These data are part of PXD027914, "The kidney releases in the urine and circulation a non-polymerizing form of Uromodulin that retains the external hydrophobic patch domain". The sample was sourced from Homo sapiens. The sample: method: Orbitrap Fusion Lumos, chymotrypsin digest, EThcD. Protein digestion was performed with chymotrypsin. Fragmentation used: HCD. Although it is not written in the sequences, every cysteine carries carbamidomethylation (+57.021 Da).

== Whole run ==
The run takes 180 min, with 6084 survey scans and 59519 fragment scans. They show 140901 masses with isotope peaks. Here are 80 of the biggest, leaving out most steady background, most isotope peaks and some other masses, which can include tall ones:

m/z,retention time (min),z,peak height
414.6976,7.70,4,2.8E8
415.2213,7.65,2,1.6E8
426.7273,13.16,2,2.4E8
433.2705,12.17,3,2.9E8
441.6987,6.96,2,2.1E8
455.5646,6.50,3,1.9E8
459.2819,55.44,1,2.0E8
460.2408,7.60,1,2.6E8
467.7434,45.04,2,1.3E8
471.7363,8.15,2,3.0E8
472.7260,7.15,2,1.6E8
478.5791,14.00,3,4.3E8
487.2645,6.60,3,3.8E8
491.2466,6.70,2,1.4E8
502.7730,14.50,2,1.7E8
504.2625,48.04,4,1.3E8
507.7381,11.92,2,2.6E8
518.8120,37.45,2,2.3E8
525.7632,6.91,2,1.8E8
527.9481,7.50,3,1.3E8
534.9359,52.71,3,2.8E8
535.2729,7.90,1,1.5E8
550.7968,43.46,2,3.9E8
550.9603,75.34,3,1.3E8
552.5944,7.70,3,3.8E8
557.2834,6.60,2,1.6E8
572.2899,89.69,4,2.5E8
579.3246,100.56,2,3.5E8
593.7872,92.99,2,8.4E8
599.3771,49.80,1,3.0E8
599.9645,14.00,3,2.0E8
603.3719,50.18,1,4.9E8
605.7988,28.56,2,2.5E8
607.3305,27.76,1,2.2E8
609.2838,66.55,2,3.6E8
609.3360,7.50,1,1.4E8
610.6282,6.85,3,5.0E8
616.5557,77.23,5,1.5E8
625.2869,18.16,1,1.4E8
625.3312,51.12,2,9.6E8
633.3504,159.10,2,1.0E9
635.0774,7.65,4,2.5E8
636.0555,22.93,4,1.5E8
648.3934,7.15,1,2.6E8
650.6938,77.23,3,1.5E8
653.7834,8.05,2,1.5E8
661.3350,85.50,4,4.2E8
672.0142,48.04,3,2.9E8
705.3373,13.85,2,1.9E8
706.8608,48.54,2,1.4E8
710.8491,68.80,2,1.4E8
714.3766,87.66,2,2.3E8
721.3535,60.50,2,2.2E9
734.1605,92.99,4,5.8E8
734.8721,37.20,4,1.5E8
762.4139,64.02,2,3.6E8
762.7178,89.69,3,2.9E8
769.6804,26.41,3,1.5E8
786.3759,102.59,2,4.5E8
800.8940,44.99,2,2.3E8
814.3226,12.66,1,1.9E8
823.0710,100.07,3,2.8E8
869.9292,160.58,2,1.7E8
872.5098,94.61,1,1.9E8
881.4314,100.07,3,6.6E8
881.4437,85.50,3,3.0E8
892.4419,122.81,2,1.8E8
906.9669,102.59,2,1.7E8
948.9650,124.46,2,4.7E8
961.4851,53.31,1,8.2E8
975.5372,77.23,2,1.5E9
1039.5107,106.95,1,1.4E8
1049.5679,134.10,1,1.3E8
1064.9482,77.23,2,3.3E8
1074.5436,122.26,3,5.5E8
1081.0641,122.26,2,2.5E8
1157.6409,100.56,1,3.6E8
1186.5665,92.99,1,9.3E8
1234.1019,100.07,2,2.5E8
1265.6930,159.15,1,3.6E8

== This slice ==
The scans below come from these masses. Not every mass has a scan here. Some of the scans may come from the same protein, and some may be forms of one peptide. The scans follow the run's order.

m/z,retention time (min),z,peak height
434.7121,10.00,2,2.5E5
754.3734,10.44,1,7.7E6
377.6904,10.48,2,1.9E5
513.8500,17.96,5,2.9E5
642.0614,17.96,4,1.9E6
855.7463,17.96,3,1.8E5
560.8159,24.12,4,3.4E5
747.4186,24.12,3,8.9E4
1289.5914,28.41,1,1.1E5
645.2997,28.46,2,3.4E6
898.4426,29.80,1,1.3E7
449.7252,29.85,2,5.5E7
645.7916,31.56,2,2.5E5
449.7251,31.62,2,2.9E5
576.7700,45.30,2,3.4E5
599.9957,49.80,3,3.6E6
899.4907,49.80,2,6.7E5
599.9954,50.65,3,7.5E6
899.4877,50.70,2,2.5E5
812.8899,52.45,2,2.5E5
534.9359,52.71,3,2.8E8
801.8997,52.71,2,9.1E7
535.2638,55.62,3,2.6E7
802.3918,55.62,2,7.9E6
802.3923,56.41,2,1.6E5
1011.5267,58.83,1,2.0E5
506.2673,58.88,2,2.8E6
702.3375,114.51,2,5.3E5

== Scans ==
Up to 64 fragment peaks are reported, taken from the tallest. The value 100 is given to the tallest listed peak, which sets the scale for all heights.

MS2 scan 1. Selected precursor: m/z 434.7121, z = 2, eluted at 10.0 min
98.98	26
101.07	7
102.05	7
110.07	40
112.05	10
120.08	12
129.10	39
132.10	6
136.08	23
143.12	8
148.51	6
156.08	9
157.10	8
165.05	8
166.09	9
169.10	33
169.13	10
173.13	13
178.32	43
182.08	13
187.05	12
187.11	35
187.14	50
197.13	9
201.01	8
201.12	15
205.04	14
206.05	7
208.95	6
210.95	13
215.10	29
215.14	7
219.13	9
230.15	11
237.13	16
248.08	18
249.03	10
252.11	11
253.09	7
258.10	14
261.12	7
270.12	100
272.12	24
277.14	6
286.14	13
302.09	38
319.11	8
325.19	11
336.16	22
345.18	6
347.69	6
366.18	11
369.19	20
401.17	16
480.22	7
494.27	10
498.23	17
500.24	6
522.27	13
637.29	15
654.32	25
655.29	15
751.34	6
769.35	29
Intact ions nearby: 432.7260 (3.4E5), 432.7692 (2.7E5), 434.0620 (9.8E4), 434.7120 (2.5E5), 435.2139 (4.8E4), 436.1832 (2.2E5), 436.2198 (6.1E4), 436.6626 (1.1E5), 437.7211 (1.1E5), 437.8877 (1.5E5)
Peak identities: 270.12 = y2+ +HN, 369.19 = y3+ +V, 498.23 = y4+ +E, 654.32 = y6+ +GV, 769.35 = y7+ +D, 215.10 = b2+ +VD, 272.12 = b3+ +G, 500.24 = b5+ +VE, 252.11 = y2-H2O+, 253.09 = y2-NH3+, 480.22 = y4-H2O+, 637.29 = y6-NH3+, 751.34 = y7-H2O+, 187.11 = a2+, 286.14 = internal GVE, 366.18 = internal EVH, 401.17 = internal DGVE, 102.05 = immonium E, 110.07 = immonium H
Assignment: VDGVEVHN
Match confidence: near certain
Other contenders: none found
Source protein: Immunoglobulin gamma-1 heavy chain (P0DOX5) (or a close relative)

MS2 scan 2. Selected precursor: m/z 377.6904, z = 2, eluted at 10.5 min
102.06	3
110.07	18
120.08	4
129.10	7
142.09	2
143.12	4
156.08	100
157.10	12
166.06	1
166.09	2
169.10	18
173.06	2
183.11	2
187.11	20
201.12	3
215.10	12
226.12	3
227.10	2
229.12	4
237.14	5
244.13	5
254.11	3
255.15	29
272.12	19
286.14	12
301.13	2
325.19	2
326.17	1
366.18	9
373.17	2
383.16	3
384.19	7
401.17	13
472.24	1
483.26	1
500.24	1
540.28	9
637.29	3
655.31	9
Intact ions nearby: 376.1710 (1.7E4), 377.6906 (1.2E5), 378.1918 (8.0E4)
Compared with scan 1, this peptide measures about 114.04 Da lighter. Recurring here: that scan's b2+, b3+ and b5+. Moved by the same mass: scan 1's y2+ to 156.08 (y1+ here), y3+ to 255.15 (y2+ here), y4+ to 384.19 (y3+ here), y6+ to 540.28 (y5+ here), y7+ to 655.31 (y6+ here).
Peak identities: 156.08 = y1+ +H, 255.15 = y2+ +V, 384.19 = y3+ +E, 483.26 = y4+ +V, 540.28 = y5+ +G, 655.31 = y6+ +D, 215.10 = b2+ +VD, 272.12 = b3+ +G, 500.24 = b5+ +VE, 237.14 = y2-H2O+, 366.18 = y3-H2O+, 637.29 = y6-H2O+, 254.11 = b3-H2O+, 187.11 = a2+, 244.13 = a3+, 472.24 = a5+, 129.10 = internal GV-CO, 157.10 = internal GV, 173.06 = internal DG, 201.12 = internal VE-CO, 229.12 = internal VE, 286.14 = internal GVE, 401.17 = internal DGVE, 102.06 = immonium E, 110.07 = immonium H
Assignment: VDGVEVH
Match confidence: near certain
Other contenders: none found
Source protein: Immunoglobulin gamma-1 heavy chain (P0DOX5) (or a close relative)

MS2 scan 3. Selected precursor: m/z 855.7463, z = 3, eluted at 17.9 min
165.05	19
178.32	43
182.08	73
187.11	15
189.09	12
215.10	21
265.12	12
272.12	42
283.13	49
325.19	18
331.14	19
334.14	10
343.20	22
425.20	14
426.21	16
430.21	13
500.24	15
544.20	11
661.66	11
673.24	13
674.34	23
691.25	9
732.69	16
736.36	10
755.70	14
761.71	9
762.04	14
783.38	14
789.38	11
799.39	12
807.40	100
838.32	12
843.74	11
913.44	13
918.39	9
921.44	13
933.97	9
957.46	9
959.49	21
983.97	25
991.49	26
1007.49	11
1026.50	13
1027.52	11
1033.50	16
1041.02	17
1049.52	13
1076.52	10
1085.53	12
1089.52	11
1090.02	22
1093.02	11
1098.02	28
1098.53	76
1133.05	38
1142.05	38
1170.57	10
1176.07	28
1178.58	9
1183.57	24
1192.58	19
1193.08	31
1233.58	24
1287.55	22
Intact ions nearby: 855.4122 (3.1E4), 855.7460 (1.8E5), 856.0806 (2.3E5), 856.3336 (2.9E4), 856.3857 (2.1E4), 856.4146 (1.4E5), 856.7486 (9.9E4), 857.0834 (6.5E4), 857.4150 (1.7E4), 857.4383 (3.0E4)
Against scan 1, this peptide measures about 1696.81 Da heavier. Shared peaks include that scan's b2+, b3+ and b5+.
Peak identities: 182.08 = y1+ +Y, 283.13 = y2+ +T, 1287.55 = y10+, 983.97 = y16++, 1033.50 = y17++ +V, 1098.02 = y18++ +E, 1176.07 = y20++ +GV, 1233.58 = y21++ +D, 215.10 = b2+ +VD, 272.12 = b3+ +G, 500.24 = b5+ +VE, 736.36 = b7+ +VH, 921.44 = b9+ +NA, 959.49 = b17++, 1041.02 = b18++ +Y, 1098.53 = b19++ +N[+0.9840], 1142.05 = b20++ +S, 1192.58 = b21++ +T, 265.12 = y2-H2O+, 1090.02 = b19-NH3++, 1133.05 = b20-H2O++, 1183.57 = b21-H2O++, 187.11 = a2+, 189.09 = internal ST, 1193.08 = b21++ isotope
Assignment: VDGVEVHNAKTKPREEQYN[+0.9840]STY
Match confidence: near certain
Other contenders: none found
Source protein: Immunoglobulin gamma-1 heavy chain (P0DOX5) (or a close relative)

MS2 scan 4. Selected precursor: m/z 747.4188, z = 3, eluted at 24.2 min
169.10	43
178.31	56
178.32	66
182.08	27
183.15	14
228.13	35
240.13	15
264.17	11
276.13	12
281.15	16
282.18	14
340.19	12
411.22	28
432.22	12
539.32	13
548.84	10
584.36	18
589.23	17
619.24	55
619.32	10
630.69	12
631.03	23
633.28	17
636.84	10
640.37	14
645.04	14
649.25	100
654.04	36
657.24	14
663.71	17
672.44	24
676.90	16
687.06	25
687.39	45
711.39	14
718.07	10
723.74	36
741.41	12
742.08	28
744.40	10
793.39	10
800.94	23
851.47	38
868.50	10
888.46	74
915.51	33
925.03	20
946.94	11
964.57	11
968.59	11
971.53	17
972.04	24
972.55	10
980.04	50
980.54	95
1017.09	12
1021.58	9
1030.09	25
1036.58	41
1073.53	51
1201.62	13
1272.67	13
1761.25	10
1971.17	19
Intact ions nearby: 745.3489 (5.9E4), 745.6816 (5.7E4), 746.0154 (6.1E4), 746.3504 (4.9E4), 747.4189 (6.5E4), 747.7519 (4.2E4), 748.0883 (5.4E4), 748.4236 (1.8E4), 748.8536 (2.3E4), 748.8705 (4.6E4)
Peak identities: 182.08 = y1+ +Y, 281.15 = y2+ +V, 888.46 = y7+, 1073.53 = y9+ +GQ, 1201.62 = y10+ +K, 1272.67 = y11+ +A, 636.84 = y11++, 744.40 = y13++ +SK, 800.94 = y14++ +I, 851.47 = y15++ +T, 915.51 = y16++ +K, 980.04 = y17++ +E, 1036.58 = y18++ +I, 723.74 = y19+++ +P, 169.10 = b2+ +AP, 282.18 = b3+ +I, 411.22 = b4+ +E, 539.32 = b5+ +K, 640.37 = b6+ +T, 968.59 = b9+ +ISK, 584.36 = b11++ +AK, 676.90 = b13++ +GQ, 980.54 = b18++, 1030.09 = b19++ +V, 264.17 = b3-H2O+, 972.04 = b18-NH3++, 741.41 = parent-H2O+++, 228.13 = internal QV, 340.19 = internal PIE
Assignment: APIEKTISKAKGQPREPQVY
Match confidence: near certain
Other contenders: none found
Source protein: Immunoglobulin gamma-1 heavy chain (P0DOX5) (or a close relative)

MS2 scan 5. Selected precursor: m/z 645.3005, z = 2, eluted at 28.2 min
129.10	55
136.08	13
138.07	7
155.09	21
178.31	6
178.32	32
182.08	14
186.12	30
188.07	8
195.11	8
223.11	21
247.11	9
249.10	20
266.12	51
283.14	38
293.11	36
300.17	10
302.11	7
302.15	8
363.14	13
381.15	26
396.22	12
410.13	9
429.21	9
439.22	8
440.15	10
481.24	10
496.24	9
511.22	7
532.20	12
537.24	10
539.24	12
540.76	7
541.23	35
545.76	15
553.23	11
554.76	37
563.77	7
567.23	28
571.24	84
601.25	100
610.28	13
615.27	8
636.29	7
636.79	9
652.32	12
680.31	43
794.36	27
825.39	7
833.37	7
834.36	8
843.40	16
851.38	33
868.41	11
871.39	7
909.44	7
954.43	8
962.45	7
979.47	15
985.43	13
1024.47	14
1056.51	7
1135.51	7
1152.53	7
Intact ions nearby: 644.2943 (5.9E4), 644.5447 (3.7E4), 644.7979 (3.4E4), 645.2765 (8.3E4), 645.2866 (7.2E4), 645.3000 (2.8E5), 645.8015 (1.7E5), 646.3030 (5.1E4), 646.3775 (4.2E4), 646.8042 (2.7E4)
Peak identities: 182.08 = y1+ +Y, 439.22 = y3+ +KE, 496.24 = y4+ +G, 610.28 = y5+ +N, 909.44 = y7+ +WL, 1024.47 = y8+ +D, 1152.53 = y9+ +Q, 266.12 = b2+ +HQ, 381.15 = b3+ +D, 567.23 = b4+ +W, 680.31 = b5+ +L, 794.36 = b6+ +N, 851.38 = b7+ +G, 979.47 = b8+ +K, 554.76 = b9++ +E, 293.11 = y2-H2O+, 1135.51 = y9-NH3+, 249.10 = b2-NH3+, 363.14 = b3-H2O+, 833.37 = b7-H2O+, 834.36 = b7-NH3+, 962.45 = b8-NH3+, 481.24 = b8-H2O++, 545.76 = b9-H2O++, 539.24 = a4+, 652.32 = a5+, 636.29 = parent-H2O++, 636.79 = parent-NH3++, 186.12 = internal GK, 300.17 = internal NGK, 302.11 = internal DW, 429.21 = internal NGKE, 136.08 = immonium Y
Assignment: HQDWLNGKEY
Match confidence: near certain
Other contenders: none found
Source protein: Immunoglobulin gamma-1 heavy chain (P0DOX5) (or a close relative)

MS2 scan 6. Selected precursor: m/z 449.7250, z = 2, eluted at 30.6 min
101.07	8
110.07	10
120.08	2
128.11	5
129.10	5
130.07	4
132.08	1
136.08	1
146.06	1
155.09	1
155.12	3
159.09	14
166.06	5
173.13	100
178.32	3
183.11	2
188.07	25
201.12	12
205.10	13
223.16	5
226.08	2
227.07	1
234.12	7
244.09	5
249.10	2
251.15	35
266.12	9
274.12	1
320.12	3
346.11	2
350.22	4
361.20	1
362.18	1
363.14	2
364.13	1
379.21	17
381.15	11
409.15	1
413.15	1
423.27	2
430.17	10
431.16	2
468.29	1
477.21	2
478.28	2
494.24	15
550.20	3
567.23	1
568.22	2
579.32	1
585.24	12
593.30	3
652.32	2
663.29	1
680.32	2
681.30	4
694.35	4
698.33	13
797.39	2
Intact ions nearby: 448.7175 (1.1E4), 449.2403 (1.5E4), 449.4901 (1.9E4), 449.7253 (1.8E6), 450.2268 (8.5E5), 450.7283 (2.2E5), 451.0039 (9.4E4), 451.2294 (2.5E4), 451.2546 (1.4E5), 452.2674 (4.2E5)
Peak identities: 205.10 = y1+ +W, 320.12 = y2+ +D, 585.24 = y4+ +HQ, 698.33 = y5+ +L, 797.39 = y6+ +V, 201.12 = b2+ +TV, 579.32 = b5+ +LHQ, 694.35 = b6+ +D, 430.17 = y3-H2O+, 431.16 = y3-NH3+, 567.23 = y4-H2O+, 568.22 = y4-NH3+, 680.32 = y5-H2O+, 681.30 = y5-NH3+, 183.11 = b2-H2O+, 173.13 = a2+, 223.16 = internal LH-CO, 244.09 = internal QD, 251.15 = internal LH, 266.12 = internal HQ, 350.22 = internal VLH, 379.21 = internal LHQ, 381.15 = internal HQD, 478.28 = internal VLHQ, 494.24 = internal LHQD, 101.07 = immonium Q, 110.07 = immonium H, 159.09 = immonium W
Assignment: TVLHQDW
Match confidence: near certain
Other contenders: none found
Source protein: Immunoglobulin gamma-1 heavy chain (P0DOX5) (or a close relative)

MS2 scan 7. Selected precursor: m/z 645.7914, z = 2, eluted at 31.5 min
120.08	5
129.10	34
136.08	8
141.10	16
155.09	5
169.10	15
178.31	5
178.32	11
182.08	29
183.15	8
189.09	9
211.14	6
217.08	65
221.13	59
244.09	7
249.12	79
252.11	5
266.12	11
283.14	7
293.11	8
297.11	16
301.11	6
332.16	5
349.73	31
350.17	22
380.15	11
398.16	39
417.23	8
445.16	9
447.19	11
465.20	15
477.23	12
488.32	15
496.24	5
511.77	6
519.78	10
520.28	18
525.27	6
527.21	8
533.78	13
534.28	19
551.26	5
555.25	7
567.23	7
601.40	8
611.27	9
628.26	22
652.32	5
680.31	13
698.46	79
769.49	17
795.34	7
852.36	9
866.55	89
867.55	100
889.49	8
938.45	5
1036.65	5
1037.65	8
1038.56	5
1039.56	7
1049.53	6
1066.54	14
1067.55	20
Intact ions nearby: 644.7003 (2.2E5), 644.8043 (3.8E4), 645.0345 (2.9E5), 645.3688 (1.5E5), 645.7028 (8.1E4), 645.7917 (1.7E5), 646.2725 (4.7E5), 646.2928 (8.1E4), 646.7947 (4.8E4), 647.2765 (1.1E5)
Relative to scan 5, the neutral mass is about 0.98 Da heavier. The peaks in common include that scan's b2+, b4+, b5+, y1+ and y4+. Moved by the same mass, divided by the ion's charge: that scan's b6+ to 795.34, b7+ to 852.36, b9++ to 555.25, y5+ to 611.27.
Peak identities: 182.08 = y1+ +Y, 496.24 = y4+ +GKE, 611.27 = y5+ +N[+0.9840], 266.12 = b2+ +HQ, 567.23 = b4+ +DW, 680.31 = b5+ +L, 795.34 = b6+ +N[+0.9840], 852.36 = b7+ +G, 555.25 = b9++ +KE, 293.11 = y2-H2O+, 652.32 = a5+, 136.08 = immonium Y
Assignment: HQDWLN[+0.9840]GKEY
Match confidence: very likely
Other contenders: none found
Source protein: Immunoglobulin gamma-1 heavy chain (P0DOX5) (or a close relative)

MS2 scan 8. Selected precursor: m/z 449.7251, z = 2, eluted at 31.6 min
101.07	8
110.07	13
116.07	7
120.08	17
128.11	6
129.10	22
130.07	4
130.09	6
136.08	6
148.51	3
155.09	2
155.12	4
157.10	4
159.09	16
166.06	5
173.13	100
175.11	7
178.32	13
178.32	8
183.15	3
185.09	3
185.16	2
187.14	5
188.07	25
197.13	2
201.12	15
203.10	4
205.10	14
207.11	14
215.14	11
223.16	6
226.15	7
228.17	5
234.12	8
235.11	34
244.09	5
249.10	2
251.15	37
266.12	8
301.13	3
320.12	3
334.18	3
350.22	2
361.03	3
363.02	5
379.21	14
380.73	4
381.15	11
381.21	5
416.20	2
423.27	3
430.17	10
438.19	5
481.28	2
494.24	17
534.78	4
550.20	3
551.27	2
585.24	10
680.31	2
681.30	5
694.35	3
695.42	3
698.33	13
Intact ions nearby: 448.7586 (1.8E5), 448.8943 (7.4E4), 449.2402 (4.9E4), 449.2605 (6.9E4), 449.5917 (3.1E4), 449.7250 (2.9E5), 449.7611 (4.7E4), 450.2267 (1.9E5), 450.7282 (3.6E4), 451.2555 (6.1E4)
The same precursor as scan 6. The peaks in common include that scan's b2+, b6+, y1+, y2+, y4+ and y5+.
Peak identities: 205.10 = y1+ +W, 320.12 = y2+ +D, 585.24 = y4+ +HQ, 698.33 = y5+ +L, 201.12 = b2+ +TV, 694.35 = b6+, 430.17 = y3-H2O+, 680.31 = y5-H2O+, 681.30 = y5-NH3+, 173.13 = a2+, 350.22 = internal VLH, 379.21 = internal LHQ, 381.15 = internal HQD, 494.24 = internal LHQD, 101.07 = immonium Q, 110.07 = immonium H, 159.09 = immonium W
Assignment: TVLHQDW
Match confidence: very likely
Other contenders: none found
Source protein: Immunoglobulin gamma-1 heavy chain (P0DOX5) (or a close relative)

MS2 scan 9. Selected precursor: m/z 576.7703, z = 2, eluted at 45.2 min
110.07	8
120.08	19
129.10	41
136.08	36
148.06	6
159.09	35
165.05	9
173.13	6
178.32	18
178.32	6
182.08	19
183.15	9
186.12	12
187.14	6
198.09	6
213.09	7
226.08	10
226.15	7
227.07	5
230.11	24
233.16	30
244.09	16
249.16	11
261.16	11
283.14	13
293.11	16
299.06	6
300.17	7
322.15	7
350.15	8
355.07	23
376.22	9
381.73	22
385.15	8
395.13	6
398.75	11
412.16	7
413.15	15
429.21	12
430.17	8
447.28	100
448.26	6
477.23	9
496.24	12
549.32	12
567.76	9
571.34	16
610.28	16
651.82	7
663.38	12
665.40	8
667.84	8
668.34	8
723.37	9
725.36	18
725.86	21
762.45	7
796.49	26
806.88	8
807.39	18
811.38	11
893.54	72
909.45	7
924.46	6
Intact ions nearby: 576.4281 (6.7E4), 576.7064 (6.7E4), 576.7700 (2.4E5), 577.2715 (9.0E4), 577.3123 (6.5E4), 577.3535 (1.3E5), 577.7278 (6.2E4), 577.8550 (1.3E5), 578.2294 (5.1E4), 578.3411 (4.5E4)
Relative to scan 5, this peptide measures about 137.06 Da lighter. Recurring here: that scan's y1+, y4+, y5+ and y7+. Shifted by that mass: that scan's b3+ to 244.09 (b2+ here), b4+ to 430.17 (b3+ here).
Peak identities: 182.08 = y1+ +Y, 496.24 = y4+ +GKE, 610.28 = y5+ +N, 723.37 = y6+ +L, 909.45 = y7+ +W, 244.09 = b2+ +QD, 430.17 = b3+ +W, 293.11 = y2-H2O+, 226.08 = b2-H2O+, 227.07 = b2-NH3+, 412.16 = b3-H2O+, 413.15 = b3-NH3+, 477.23 = b8-H2O++, 567.76 = parent-H2O++, 300.17 = internal NGK, 429.21 = internal NGKE, 136.08 = immonium Y, 159.09 = immonium W
Assignment: QDWLNGKEY
Match confidence: near certain
Other contenders: none found
Source protein: Immunoglobulin gamma-1 heavy chain (P0DOX5) (or a close relative)

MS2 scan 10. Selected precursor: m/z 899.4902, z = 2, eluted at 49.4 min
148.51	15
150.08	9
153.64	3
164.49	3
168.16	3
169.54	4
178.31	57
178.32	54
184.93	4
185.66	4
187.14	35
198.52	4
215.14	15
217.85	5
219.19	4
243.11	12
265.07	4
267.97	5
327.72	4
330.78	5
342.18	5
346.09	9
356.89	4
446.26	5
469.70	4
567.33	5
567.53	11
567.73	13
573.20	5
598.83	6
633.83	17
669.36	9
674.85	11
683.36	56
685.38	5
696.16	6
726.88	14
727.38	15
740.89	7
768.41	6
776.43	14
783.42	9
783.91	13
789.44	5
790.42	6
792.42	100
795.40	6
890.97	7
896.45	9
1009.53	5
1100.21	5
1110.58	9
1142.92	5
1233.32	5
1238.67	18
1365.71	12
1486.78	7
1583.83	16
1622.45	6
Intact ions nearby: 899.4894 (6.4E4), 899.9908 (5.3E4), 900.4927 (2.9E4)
Peak identities: 446.26 = y4+, 789.44 = y7+ +TKN, 1486.78 = y13+, 1583.83 = y14+ +P, 792.42 = y14++, 215.14 = b2+ +TL, 896.45 = b8+, 1009.53 = b9+ +L, 1110.58 = b10+ +T, 1238.67 = b11+ +K, 740.89 = b13++ +NQ, 790.42 = b14++ +V, 783.42 = y14-H2O++, 783.91 = y14-NH3++, 187.14 = a2+, 890.97 = parent-NH3++, 342.18 = internal NQV
Assignment: TLPPSRDELTKNQVSL
Match confidence: near certain
Other contenders: none found
Source protein: Immunoglobulin gamma-1 heavy chain (P0DOX5) (or a close relative)

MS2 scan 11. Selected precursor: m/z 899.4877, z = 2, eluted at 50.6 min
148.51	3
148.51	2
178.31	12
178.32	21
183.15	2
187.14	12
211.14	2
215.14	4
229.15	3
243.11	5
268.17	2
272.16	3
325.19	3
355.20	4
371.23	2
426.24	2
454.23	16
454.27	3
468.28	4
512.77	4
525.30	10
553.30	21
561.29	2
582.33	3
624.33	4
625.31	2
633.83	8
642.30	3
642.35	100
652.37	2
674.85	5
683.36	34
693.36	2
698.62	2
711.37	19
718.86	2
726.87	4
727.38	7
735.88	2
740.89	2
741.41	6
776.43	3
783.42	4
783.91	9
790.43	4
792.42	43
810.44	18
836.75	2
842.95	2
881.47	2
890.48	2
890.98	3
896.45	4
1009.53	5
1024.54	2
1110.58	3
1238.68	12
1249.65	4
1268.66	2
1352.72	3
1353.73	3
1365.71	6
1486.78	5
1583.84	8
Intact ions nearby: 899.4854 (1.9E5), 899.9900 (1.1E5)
The same precursor as scan 10. Shared peaks include scan 10's b9+, b10+, b11+, b13++, b14++, y13+, y14+ and y14++.
Peak identities: 1486.78 = y13+, 1583.84 = y14+ +P, 792.42 = y14++, 215.14 = b2+ +TL, 896.45 = b8+, 1009.53 = b9+ +L, 1110.58 = b10+ +T, 1238.68 = b11+ +K, 1352.72 = b12+ +N, 740.89 = b13++ +Q, 790.43 = b14++ +V, 783.42 = y14-H2O++, 783.91 = y14-NH3++, 187.14 = a2+, 890.48 = parent-H2O++, 890.98 = parent-NH3++, 1353.73 = b12+ isotope
Assignment: TLPPSRDELTKNQVSL
Match confidence: near certain
Other contenders: none found
Source protein: Immunoglobulin gamma-1 heavy chain (P0DOX5) (or a close relative)

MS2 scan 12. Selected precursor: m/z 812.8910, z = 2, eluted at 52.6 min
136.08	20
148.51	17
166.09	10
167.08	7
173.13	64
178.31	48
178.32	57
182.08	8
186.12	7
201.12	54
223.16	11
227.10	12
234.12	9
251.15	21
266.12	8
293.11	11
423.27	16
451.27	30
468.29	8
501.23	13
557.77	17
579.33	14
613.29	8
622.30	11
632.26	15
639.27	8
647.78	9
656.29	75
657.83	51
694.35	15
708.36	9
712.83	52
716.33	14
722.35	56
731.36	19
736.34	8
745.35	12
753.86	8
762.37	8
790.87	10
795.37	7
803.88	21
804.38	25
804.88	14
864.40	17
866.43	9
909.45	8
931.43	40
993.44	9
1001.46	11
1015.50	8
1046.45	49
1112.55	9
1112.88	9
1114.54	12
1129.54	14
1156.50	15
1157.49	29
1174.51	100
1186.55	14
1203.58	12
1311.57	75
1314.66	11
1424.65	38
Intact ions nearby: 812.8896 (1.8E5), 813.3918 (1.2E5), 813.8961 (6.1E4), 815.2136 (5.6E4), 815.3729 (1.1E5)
Relative to scan 5, the neutral mass is about 335.18 Da heavier. Shared peaks include that scan's y1+ and y7+. Shifted by that mass: scan 5's b3+ to 716.33 (b6+ here), b5+ to 1015.50 (b8+ here), b6+ to 1129.54 (b9+ here), b7+ to 1186.55 (b10+ here), b8+ to 1314.66 (b11+ here).
Peak identities: 182.08 = y1+ +Y, 909.45 = y7+, 1046.45 = y8+ +D[+21.9819], 1174.51 = y9+ +Q, 1311.57 = y10+ +H, 656.29 = y10++, 1424.65 = y11+ +L, 712.83 = y11++, 762.37 = y12++ +V, 201.12 = b2+ +TV, 451.27 = b4+ +LH, 579.33 = b5+ +Q, 716.33 = b6+ +D[+21.9819], 1015.50 = b8+ +WL, 1129.54 = b9+ +N, 1186.55 = b10+ +G, 1314.66 = b11+ +K, 657.83 = b11++, 722.35 = b12++ +E, 293.11 = y2-H2O+, 1156.50 = y9-H2O+, 1157.49 = y9-NH3+, 647.78 = y10-NH3++, 753.86 = y12-NH3++, 173.13 = a2+, 423.27 = a4+, 803.88 = parent-H2O++, 804.38 = parent-NH3++, 186.12 = internal GK, 223.16 = internal LH-CO, 251.15 = internal LH, 266.12 = internal HQ, 136.08 = immonium Y
Assignment: TVLHQDWLNGKEY with a sodium ion in place of a proton (+21.982 Da); the site is not settled
Match confidence: very likely
Other contenders: none found
Source protein: Immunoglobulin gamma-1 heavy chain (P0DOX5) (or a close relative)

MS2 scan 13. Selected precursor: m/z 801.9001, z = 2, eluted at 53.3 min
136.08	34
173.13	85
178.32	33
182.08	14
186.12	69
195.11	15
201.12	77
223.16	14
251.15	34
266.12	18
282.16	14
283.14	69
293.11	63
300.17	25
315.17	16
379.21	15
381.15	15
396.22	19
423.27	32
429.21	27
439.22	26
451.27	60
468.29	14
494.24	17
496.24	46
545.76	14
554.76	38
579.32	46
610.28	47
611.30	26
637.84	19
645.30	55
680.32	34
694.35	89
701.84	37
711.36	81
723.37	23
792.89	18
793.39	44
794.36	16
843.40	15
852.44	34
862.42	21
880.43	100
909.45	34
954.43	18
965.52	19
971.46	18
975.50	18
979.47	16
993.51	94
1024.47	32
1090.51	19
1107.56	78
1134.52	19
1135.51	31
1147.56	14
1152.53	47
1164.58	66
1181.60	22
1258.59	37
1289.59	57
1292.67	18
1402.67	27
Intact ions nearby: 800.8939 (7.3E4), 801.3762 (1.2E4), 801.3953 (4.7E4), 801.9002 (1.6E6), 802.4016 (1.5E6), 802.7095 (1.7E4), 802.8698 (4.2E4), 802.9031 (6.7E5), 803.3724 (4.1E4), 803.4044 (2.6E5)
Against scan 12, the neutral mass is about 21.98 Da lighter. Recurring here: scan 12's b2+, b4+, b5+, y1+ and y7+. Shifted by that mass: scan 12's b6+ to 694.35, b8+ to 993.51, b9+ to 1107.56, b10+ to 1164.58, b11+ to 1292.67.
Peak identities: 182.08 = y1+ +Y, 439.22 = y3+ +KE, 496.24 = y4+ +G, 610.28 = y5+ +N, 723.37 = y6+ +L, 909.45 = y7+ +W, 1024.47 = y8+ +D, 1152.53 = y9+ +Q, 1289.59 = y10+ +H, 645.30 = y10++, 1402.67 = y11+ +L, 701.84 = y11++, 201.12 = b2+ +TV, 451.27 = b4+ +LH, 579.32 = b5+ +Q, 694.35 = b6+ +D, 880.43 = b7+ +W, 993.51 = b8+ +L, 1107.56 = b9+ +N, 1164.58 = b10+ +G, 1292.67 = b11+ +K, 711.36 = b12++ +E, 293.11 = y2-H2O+, 1134.52 = y9-H2O+, 1135.51 = y9-NH3+, 862.42 = b7-H2O+, 975.50 = b8-H2O+, 1147.56 = b10-NH3+, 637.84 = b11-H2O++, 173.13 = a2+, 423.27 = a4+, 852.44 = a7+, 965.52 = a8+, 792.89 = parent-H2O++, 793.39 = parent-NH3++, 186.12 = internal GK, 223.16 = internal LH-CO, 251.15 = internal LH, 266.12 = internal HQ, 300.17 = internal NGK, 315.17 = internal GKE, 379.21 = internal LHQ, 381.15 = internal HQD, 429.21 = internal NGKE, 494.24 = internal LHQD, 136.08 = immonium Y
Assignment: TVLHQDWLNGKEY
Match confidence: near certain
Other contenders: none found
Source protein: Immunoglobulin gamma-1 heavy chain (P0DOX5) (or a close relative)

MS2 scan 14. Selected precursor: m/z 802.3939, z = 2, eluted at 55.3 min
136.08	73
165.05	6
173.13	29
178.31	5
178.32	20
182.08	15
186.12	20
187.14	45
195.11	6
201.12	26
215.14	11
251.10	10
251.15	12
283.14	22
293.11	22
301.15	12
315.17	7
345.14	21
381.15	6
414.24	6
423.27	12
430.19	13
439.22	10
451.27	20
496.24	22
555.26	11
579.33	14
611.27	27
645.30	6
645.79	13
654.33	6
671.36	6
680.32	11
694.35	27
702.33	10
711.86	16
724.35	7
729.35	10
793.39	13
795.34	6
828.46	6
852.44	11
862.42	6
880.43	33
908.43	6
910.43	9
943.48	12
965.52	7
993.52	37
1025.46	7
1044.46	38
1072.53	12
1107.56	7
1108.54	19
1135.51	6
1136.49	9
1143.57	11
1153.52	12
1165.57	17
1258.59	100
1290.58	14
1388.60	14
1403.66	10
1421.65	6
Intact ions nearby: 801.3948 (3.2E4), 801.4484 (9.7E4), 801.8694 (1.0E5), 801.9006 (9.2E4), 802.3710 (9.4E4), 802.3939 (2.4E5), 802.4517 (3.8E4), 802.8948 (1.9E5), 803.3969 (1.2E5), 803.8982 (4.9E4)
Against scan 13, this peptide measures about 0.99 Da heavier. Shared peaks include scan 13's b4+, b5+, b6+, b7+, b8+, y1+, y3+ and y4+. Moved by the same mass, divided by the ion's charge: that scan's b9+ to 1108.54, b10+ to 1165.57, b12++ to 711.86, y5+ to 611.27, y6+ to 724.35.
Peak identities: 182.08 = y1+ +Y, 439.22 = y3+ +KE, 496.24 = y4+ +G, 611.27 = y5+ +N[+0.9840], 724.35 = y6+ +L, 910.43 = y7+ +W, 1025.46 = y8+ +D, 1153.52 = y9+ +Q, 1290.58 = y10+ +H, 645.79 = y10++, 1403.66 = y11+ +L, 702.33 = y11++, 201.12 = b2+ +TV, 451.27 = b4+ +LH, 579.33 = b5+ +Q, 694.35 = b6+ +D, 880.43 = b7+ +W, 993.52 = b8+ +L, 1108.54 = b9+ +N[+0.9840], 1165.57 = b10+ +G, 711.86 = b12++ +KE, 293.11 = y2-H2O+, 1135.51 = y9-H2O+, 1136.49 = y9-NH3+, 862.42 = b7-H2O+, 173.13 = a2+, 423.27 = a4+, 852.44 = a7+, 965.52 = a8+, 793.39 = parent-H2O++, 186.12 = internal GK, 251.15 = internal LH, 301.15 = internal N[+0.9840]GK, 315.17 = internal GKE, 381.15 = internal HQD, 414.24 = internal LN[+0.9840]GK, 430.19 = internal N[+0.9840]GKE, 136.08 = immonium Y
Assignment: TVLHQDWLN[+0.9840]GKEY
Match confidence: near certain
Other contenders: none found
Source protein: Immunoglobulin gamma-1 heavy chain (P0DOX5) (or a close relative)

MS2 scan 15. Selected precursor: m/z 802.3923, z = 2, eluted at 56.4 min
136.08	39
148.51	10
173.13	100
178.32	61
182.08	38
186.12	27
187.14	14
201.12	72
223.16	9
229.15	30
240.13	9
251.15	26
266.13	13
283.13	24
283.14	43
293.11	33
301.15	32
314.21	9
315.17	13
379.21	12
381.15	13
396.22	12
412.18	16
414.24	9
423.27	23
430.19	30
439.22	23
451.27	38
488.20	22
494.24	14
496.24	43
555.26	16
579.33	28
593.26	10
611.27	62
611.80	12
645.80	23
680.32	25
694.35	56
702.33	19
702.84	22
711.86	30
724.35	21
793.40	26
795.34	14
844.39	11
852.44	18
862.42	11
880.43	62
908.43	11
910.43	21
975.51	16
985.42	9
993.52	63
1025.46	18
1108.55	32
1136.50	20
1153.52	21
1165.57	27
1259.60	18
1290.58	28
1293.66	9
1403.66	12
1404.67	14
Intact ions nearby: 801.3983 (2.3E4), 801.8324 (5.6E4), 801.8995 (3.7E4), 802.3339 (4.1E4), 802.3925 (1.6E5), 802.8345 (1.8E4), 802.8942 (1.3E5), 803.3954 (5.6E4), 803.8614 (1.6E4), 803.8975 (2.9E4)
The same precursor as scan 14. Shared peaks include scan 14's y6+, y7+, y8+, y9+, y10+, y10++, y11+ and y11++.
Peak identities: 182.08 = y1+ +Y, 439.22 = y3+ +KE, 496.24 = y4+ +G, 611.27 = y5+ +N[+0.9840], 724.35 = y6+ +L, 910.43 = y7+ +W, 1025.46 = y8+ +D, 1153.52 = y9+ +Q, 1290.58 = y10+ +H, 645.80 = y10++, 1403.66 = y11+ +L, 702.33 = y11++, 201.12 = b2+ +TV, 314.21 = b3+ +L, 451.27 = b4+ +H, 579.33 = b5+ +Q, 694.35 = b6+ +D, 880.43 = b7+ +W, 993.52 = b8+ +L, 1108.55 = b9+ +N[+0.9840], 1165.57 = b10+ +G, 1293.66 = b11+ +K, 711.86 = b12++ +E, 293.11 = y2-H2O+, 593.26 = y5-H2O+, 1136.50 = y9-NH3+, 862.42 = b7-H2O+, 975.51 = b8-H2O+, 702.84 = b12-H2O++, 173.13 = a2+, 423.27 = a4+, 852.44 = a7+, 186.12 = internal GK, 223.16 = internal LH-CO, 251.15 = internal LH, 266.13 = internal HQ, 301.15 = internal N[+0.9840]GK, 315.17 = internal GKE, 379.21 = internal LHQ, 381.15 = internal HQD, 414.24 = internal LN[+0.9840]GK, 430.19 = internal N[+0.9840]GKE, 494.24 = internal LHQD, 136.08 = immonium Y, 1404.67 = y11+ isotope
Assignment: TVLHQDWLN[+0.9840]GKEY
Match confidence: near certain
Other contenders: none found
Source protein: Immunoglobulin gamma-1 heavy chain (P0DOX5) (or a close relative)

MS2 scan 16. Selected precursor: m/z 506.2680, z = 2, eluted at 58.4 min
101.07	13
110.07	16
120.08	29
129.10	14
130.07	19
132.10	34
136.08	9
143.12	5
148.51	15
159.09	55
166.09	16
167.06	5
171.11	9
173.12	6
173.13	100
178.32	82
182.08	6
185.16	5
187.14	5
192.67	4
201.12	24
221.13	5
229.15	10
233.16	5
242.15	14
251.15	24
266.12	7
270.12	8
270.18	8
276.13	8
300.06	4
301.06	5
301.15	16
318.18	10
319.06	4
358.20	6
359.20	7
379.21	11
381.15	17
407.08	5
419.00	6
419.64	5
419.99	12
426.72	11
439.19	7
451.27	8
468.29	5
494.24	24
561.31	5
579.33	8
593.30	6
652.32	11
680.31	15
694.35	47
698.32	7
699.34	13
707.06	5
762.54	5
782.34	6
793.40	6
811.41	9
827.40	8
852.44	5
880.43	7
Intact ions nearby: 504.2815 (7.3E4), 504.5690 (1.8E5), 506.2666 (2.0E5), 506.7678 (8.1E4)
Compared with scan 8, this peptide measures about 113.09 Da heavier. The peaks in common include that scan's b2+ and b6+. Shifted by that mass: that scan's y1+ to 318.18 (y2+ here), y4+ to 698.32 (y5+ here), y5+ to 811.41 (y6+ here).
Peak identities: 132.10 = y1+ +L, 318.18 = y2+ +W, 698.32 = y5+ +HQD, 811.41 = y6+ +L, 201.12 = b2+ +TV, 451.27 = b4+ +LH, 579.33 = b5+ +Q, 694.35 = b6+ +D, 880.43 = b7+ +W, 680.31 = y5-H2O+, 793.40 = y6-H2O+, 561.31 = b5-H2O+, 173.13 = a2+, 852.44 = a7+, 379.21 = internal LHQ, 381.15 = internal HQD, 494.24 = internal LHQD, 101.07 = immonium Q, 110.07 = immonium H, 159.09 = immonium W
Assignment: TVLHQDWL
Match confidence: near certain
Other contenders: none found
Source protein: Immunoglobulin gamma-1 heavy chain (P0DOX5) (or a close relative)

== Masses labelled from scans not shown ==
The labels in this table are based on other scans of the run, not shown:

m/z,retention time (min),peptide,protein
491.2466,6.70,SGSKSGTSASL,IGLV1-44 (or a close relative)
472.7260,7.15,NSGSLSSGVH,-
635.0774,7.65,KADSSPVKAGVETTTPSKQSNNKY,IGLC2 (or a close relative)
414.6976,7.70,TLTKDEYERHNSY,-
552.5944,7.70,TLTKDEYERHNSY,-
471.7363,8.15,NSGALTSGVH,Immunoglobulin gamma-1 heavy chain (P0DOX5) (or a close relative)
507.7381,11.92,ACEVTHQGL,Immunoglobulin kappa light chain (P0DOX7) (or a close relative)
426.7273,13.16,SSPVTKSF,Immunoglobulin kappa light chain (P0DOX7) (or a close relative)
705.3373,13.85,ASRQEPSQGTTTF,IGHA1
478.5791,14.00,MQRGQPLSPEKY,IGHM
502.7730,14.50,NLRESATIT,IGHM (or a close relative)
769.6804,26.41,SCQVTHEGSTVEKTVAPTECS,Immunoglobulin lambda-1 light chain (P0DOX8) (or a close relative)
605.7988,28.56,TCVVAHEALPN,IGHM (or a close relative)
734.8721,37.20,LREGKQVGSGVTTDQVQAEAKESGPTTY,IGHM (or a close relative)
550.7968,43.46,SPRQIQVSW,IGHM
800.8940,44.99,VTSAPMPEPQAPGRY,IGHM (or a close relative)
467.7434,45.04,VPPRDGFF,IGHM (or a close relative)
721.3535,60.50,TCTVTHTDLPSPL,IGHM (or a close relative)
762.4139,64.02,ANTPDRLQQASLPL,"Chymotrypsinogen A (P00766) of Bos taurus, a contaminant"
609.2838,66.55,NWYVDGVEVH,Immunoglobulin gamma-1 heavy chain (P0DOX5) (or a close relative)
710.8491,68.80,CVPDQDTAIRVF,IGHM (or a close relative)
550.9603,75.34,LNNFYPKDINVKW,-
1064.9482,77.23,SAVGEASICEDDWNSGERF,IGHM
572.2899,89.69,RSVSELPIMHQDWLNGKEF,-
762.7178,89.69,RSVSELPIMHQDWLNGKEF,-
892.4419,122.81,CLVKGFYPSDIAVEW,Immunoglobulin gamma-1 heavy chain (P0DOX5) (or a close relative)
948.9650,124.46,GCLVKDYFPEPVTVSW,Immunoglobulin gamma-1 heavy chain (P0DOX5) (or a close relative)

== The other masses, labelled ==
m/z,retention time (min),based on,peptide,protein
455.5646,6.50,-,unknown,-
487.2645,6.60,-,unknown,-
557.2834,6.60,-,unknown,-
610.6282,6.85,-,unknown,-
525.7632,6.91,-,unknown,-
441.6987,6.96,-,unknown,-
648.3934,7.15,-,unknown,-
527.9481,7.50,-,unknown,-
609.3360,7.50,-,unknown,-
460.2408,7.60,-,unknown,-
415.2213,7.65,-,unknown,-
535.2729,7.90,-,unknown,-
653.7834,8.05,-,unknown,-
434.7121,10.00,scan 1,VDGVEVHN,Immunoglobulin gamma-1 heavy chain (P0DOX5) (or a close relative)
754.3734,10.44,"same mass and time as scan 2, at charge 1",VDGVEVH,Immunoglobulin gamma-1 heavy chain (P0DOX5) (or a close relative)
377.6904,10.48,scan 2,VDGVEVH,Immunoglobulin gamma-1 heavy chain (P0DOX5) (or a close relative)
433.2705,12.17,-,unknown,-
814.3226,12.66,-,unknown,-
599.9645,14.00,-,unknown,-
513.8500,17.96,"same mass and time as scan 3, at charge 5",VDGVEVHNAKTKPREEQYN[+0.9840]STY,Immunoglobulin gamma-1 heavy chain (P0DOX5) (or a close relative)
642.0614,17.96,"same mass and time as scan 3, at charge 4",VDGVEVHNAKTKPREEQYN[+0.9840]STY,Immunoglobulin gamma-1 heavy chain (P0DOX5) (or a close relative)
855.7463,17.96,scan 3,VDGVEVHNAKTKPREEQYN[+0.9840]STY,Immunoglobulin gamma-1 heavy chain (P0DOX5) (or a close relative)
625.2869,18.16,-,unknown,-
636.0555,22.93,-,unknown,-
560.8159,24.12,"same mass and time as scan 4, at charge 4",APIEKTISKAKGQPREPQVY,Immunoglobulin gamma-1 heavy chain (P0DOX5) (or a close relative)
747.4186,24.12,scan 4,APIEKTISKAKGQPREPQVY,Immunoglobulin gamma-1 heavy chain (P0DOX5) (or a close relative)
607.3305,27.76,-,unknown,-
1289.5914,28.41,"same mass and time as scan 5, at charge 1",HQDWLNGKEY,Immunoglobulin gamma-1 heavy chain (P0DOX5) (or a close relative)
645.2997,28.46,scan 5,HQDWLNGKEY,Immunoglobulin gamma-1 heavy chain (P0DOX5) (or a close relative)
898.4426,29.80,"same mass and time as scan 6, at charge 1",TVLHQDW,Immunoglobulin gamma-1 heavy chain (P0DOX5) (or a close relative)
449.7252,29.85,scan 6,TVLHQDW,Immunoglobulin gamma-1 heavy chain (P0DOX5) (or a close relative)
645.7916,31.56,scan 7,HQDWLN[+0.9840]GKEY,Immunoglobulin gamma-1 heavy chain (P0DOX5) (or a close relative)
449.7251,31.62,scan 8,TVLHQDW,Immunoglobulin gamma-1 heavy chain (P0DOX5) (or a close relative)
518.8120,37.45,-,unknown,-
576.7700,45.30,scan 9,QDWLNGKEY,Immunoglobulin gamma-1 heavy chain (P0DOX5) (or a close relative)
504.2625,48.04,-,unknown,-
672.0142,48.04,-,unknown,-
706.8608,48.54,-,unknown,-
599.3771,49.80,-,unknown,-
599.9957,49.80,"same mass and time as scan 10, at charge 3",TLPPSRDELTKNQVSL,Immunoglobulin gamma-1 heavy chain (P0DOX5) (or a close relative)
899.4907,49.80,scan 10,TLPPSRDELTKNQVSL,Immunoglobulin gamma-1 heavy chain (P0DOX5) (or a close relative)
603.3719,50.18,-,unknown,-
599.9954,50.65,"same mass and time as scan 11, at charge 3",TLPPSRDELTKNQVSL,Immunoglobulin gamma-1 heavy chain (P0DOX5) (or a close relative)
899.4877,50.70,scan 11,TLPPSRDELTKNQVSL,Immunoglobulin gamma-1 heavy chain (P0DOX5) (or a close relative)
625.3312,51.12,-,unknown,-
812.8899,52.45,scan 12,TVLHQDWLNGKEY with a sodium ion in place of a proton (+21.982 Da) (unlocalised),Immunoglobulin gamma-1 heavy chain (P0DOX5) (or a close relative)
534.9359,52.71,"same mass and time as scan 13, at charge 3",TVLHQDWLNGKEY,Immunoglobulin gamma-1 heavy chain (P0DOX5) (or a close relative)
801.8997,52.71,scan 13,TVLHQDWLNGKEY,Immunoglobulin gamma-1 heavy chain (P0DOX5) (or a close relative)
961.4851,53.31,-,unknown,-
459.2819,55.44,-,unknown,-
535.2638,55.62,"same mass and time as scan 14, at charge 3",TVLHQDWLN[+0.9840]GKEY,Immunoglobulin gamma-1 heavy chain (P0DOX5) (or a close relative)
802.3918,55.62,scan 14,TVLHQDWLN[+0.9840]GKEY,Immunoglobulin gamma-1 heavy chain (P0DOX5) (or a close relative)
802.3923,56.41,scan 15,TVLHQDWLN[+0.9840]GKEY,Immunoglobulin gamma-1 heavy chain (P0DOX5) (or a close relative)
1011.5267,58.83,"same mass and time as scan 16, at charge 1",TVLHQDWL,Immunoglobulin gamma-1 heavy chain (P0DOX5) (or a close relative)
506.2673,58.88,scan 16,TVLHQDWL,Immunoglobulin gamma-1 heavy chain (P0DOX5) (or a close relative)
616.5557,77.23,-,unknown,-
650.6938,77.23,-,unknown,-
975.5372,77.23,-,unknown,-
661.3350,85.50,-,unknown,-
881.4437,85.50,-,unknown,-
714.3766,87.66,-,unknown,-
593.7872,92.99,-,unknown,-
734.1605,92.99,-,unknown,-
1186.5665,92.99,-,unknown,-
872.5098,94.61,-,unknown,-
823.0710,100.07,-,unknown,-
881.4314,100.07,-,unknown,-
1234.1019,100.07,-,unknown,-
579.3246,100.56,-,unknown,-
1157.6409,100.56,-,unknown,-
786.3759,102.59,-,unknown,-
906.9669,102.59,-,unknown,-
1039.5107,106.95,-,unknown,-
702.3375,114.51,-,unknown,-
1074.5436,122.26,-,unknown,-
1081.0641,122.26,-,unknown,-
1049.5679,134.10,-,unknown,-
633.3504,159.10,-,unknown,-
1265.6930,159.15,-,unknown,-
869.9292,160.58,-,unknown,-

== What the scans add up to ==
- Scans 1, 2, 3, 4, 5, 6, 7, 8, 9, 10, 11, 12, 13, 14, 15 and 16: 10 peptides of Immunoglobulin gamma-1 heavy chain (P0DOX5). These scans cover residues 281-302, 309-321 and 332-367 of its 449 residues. Each could also come from a close relative.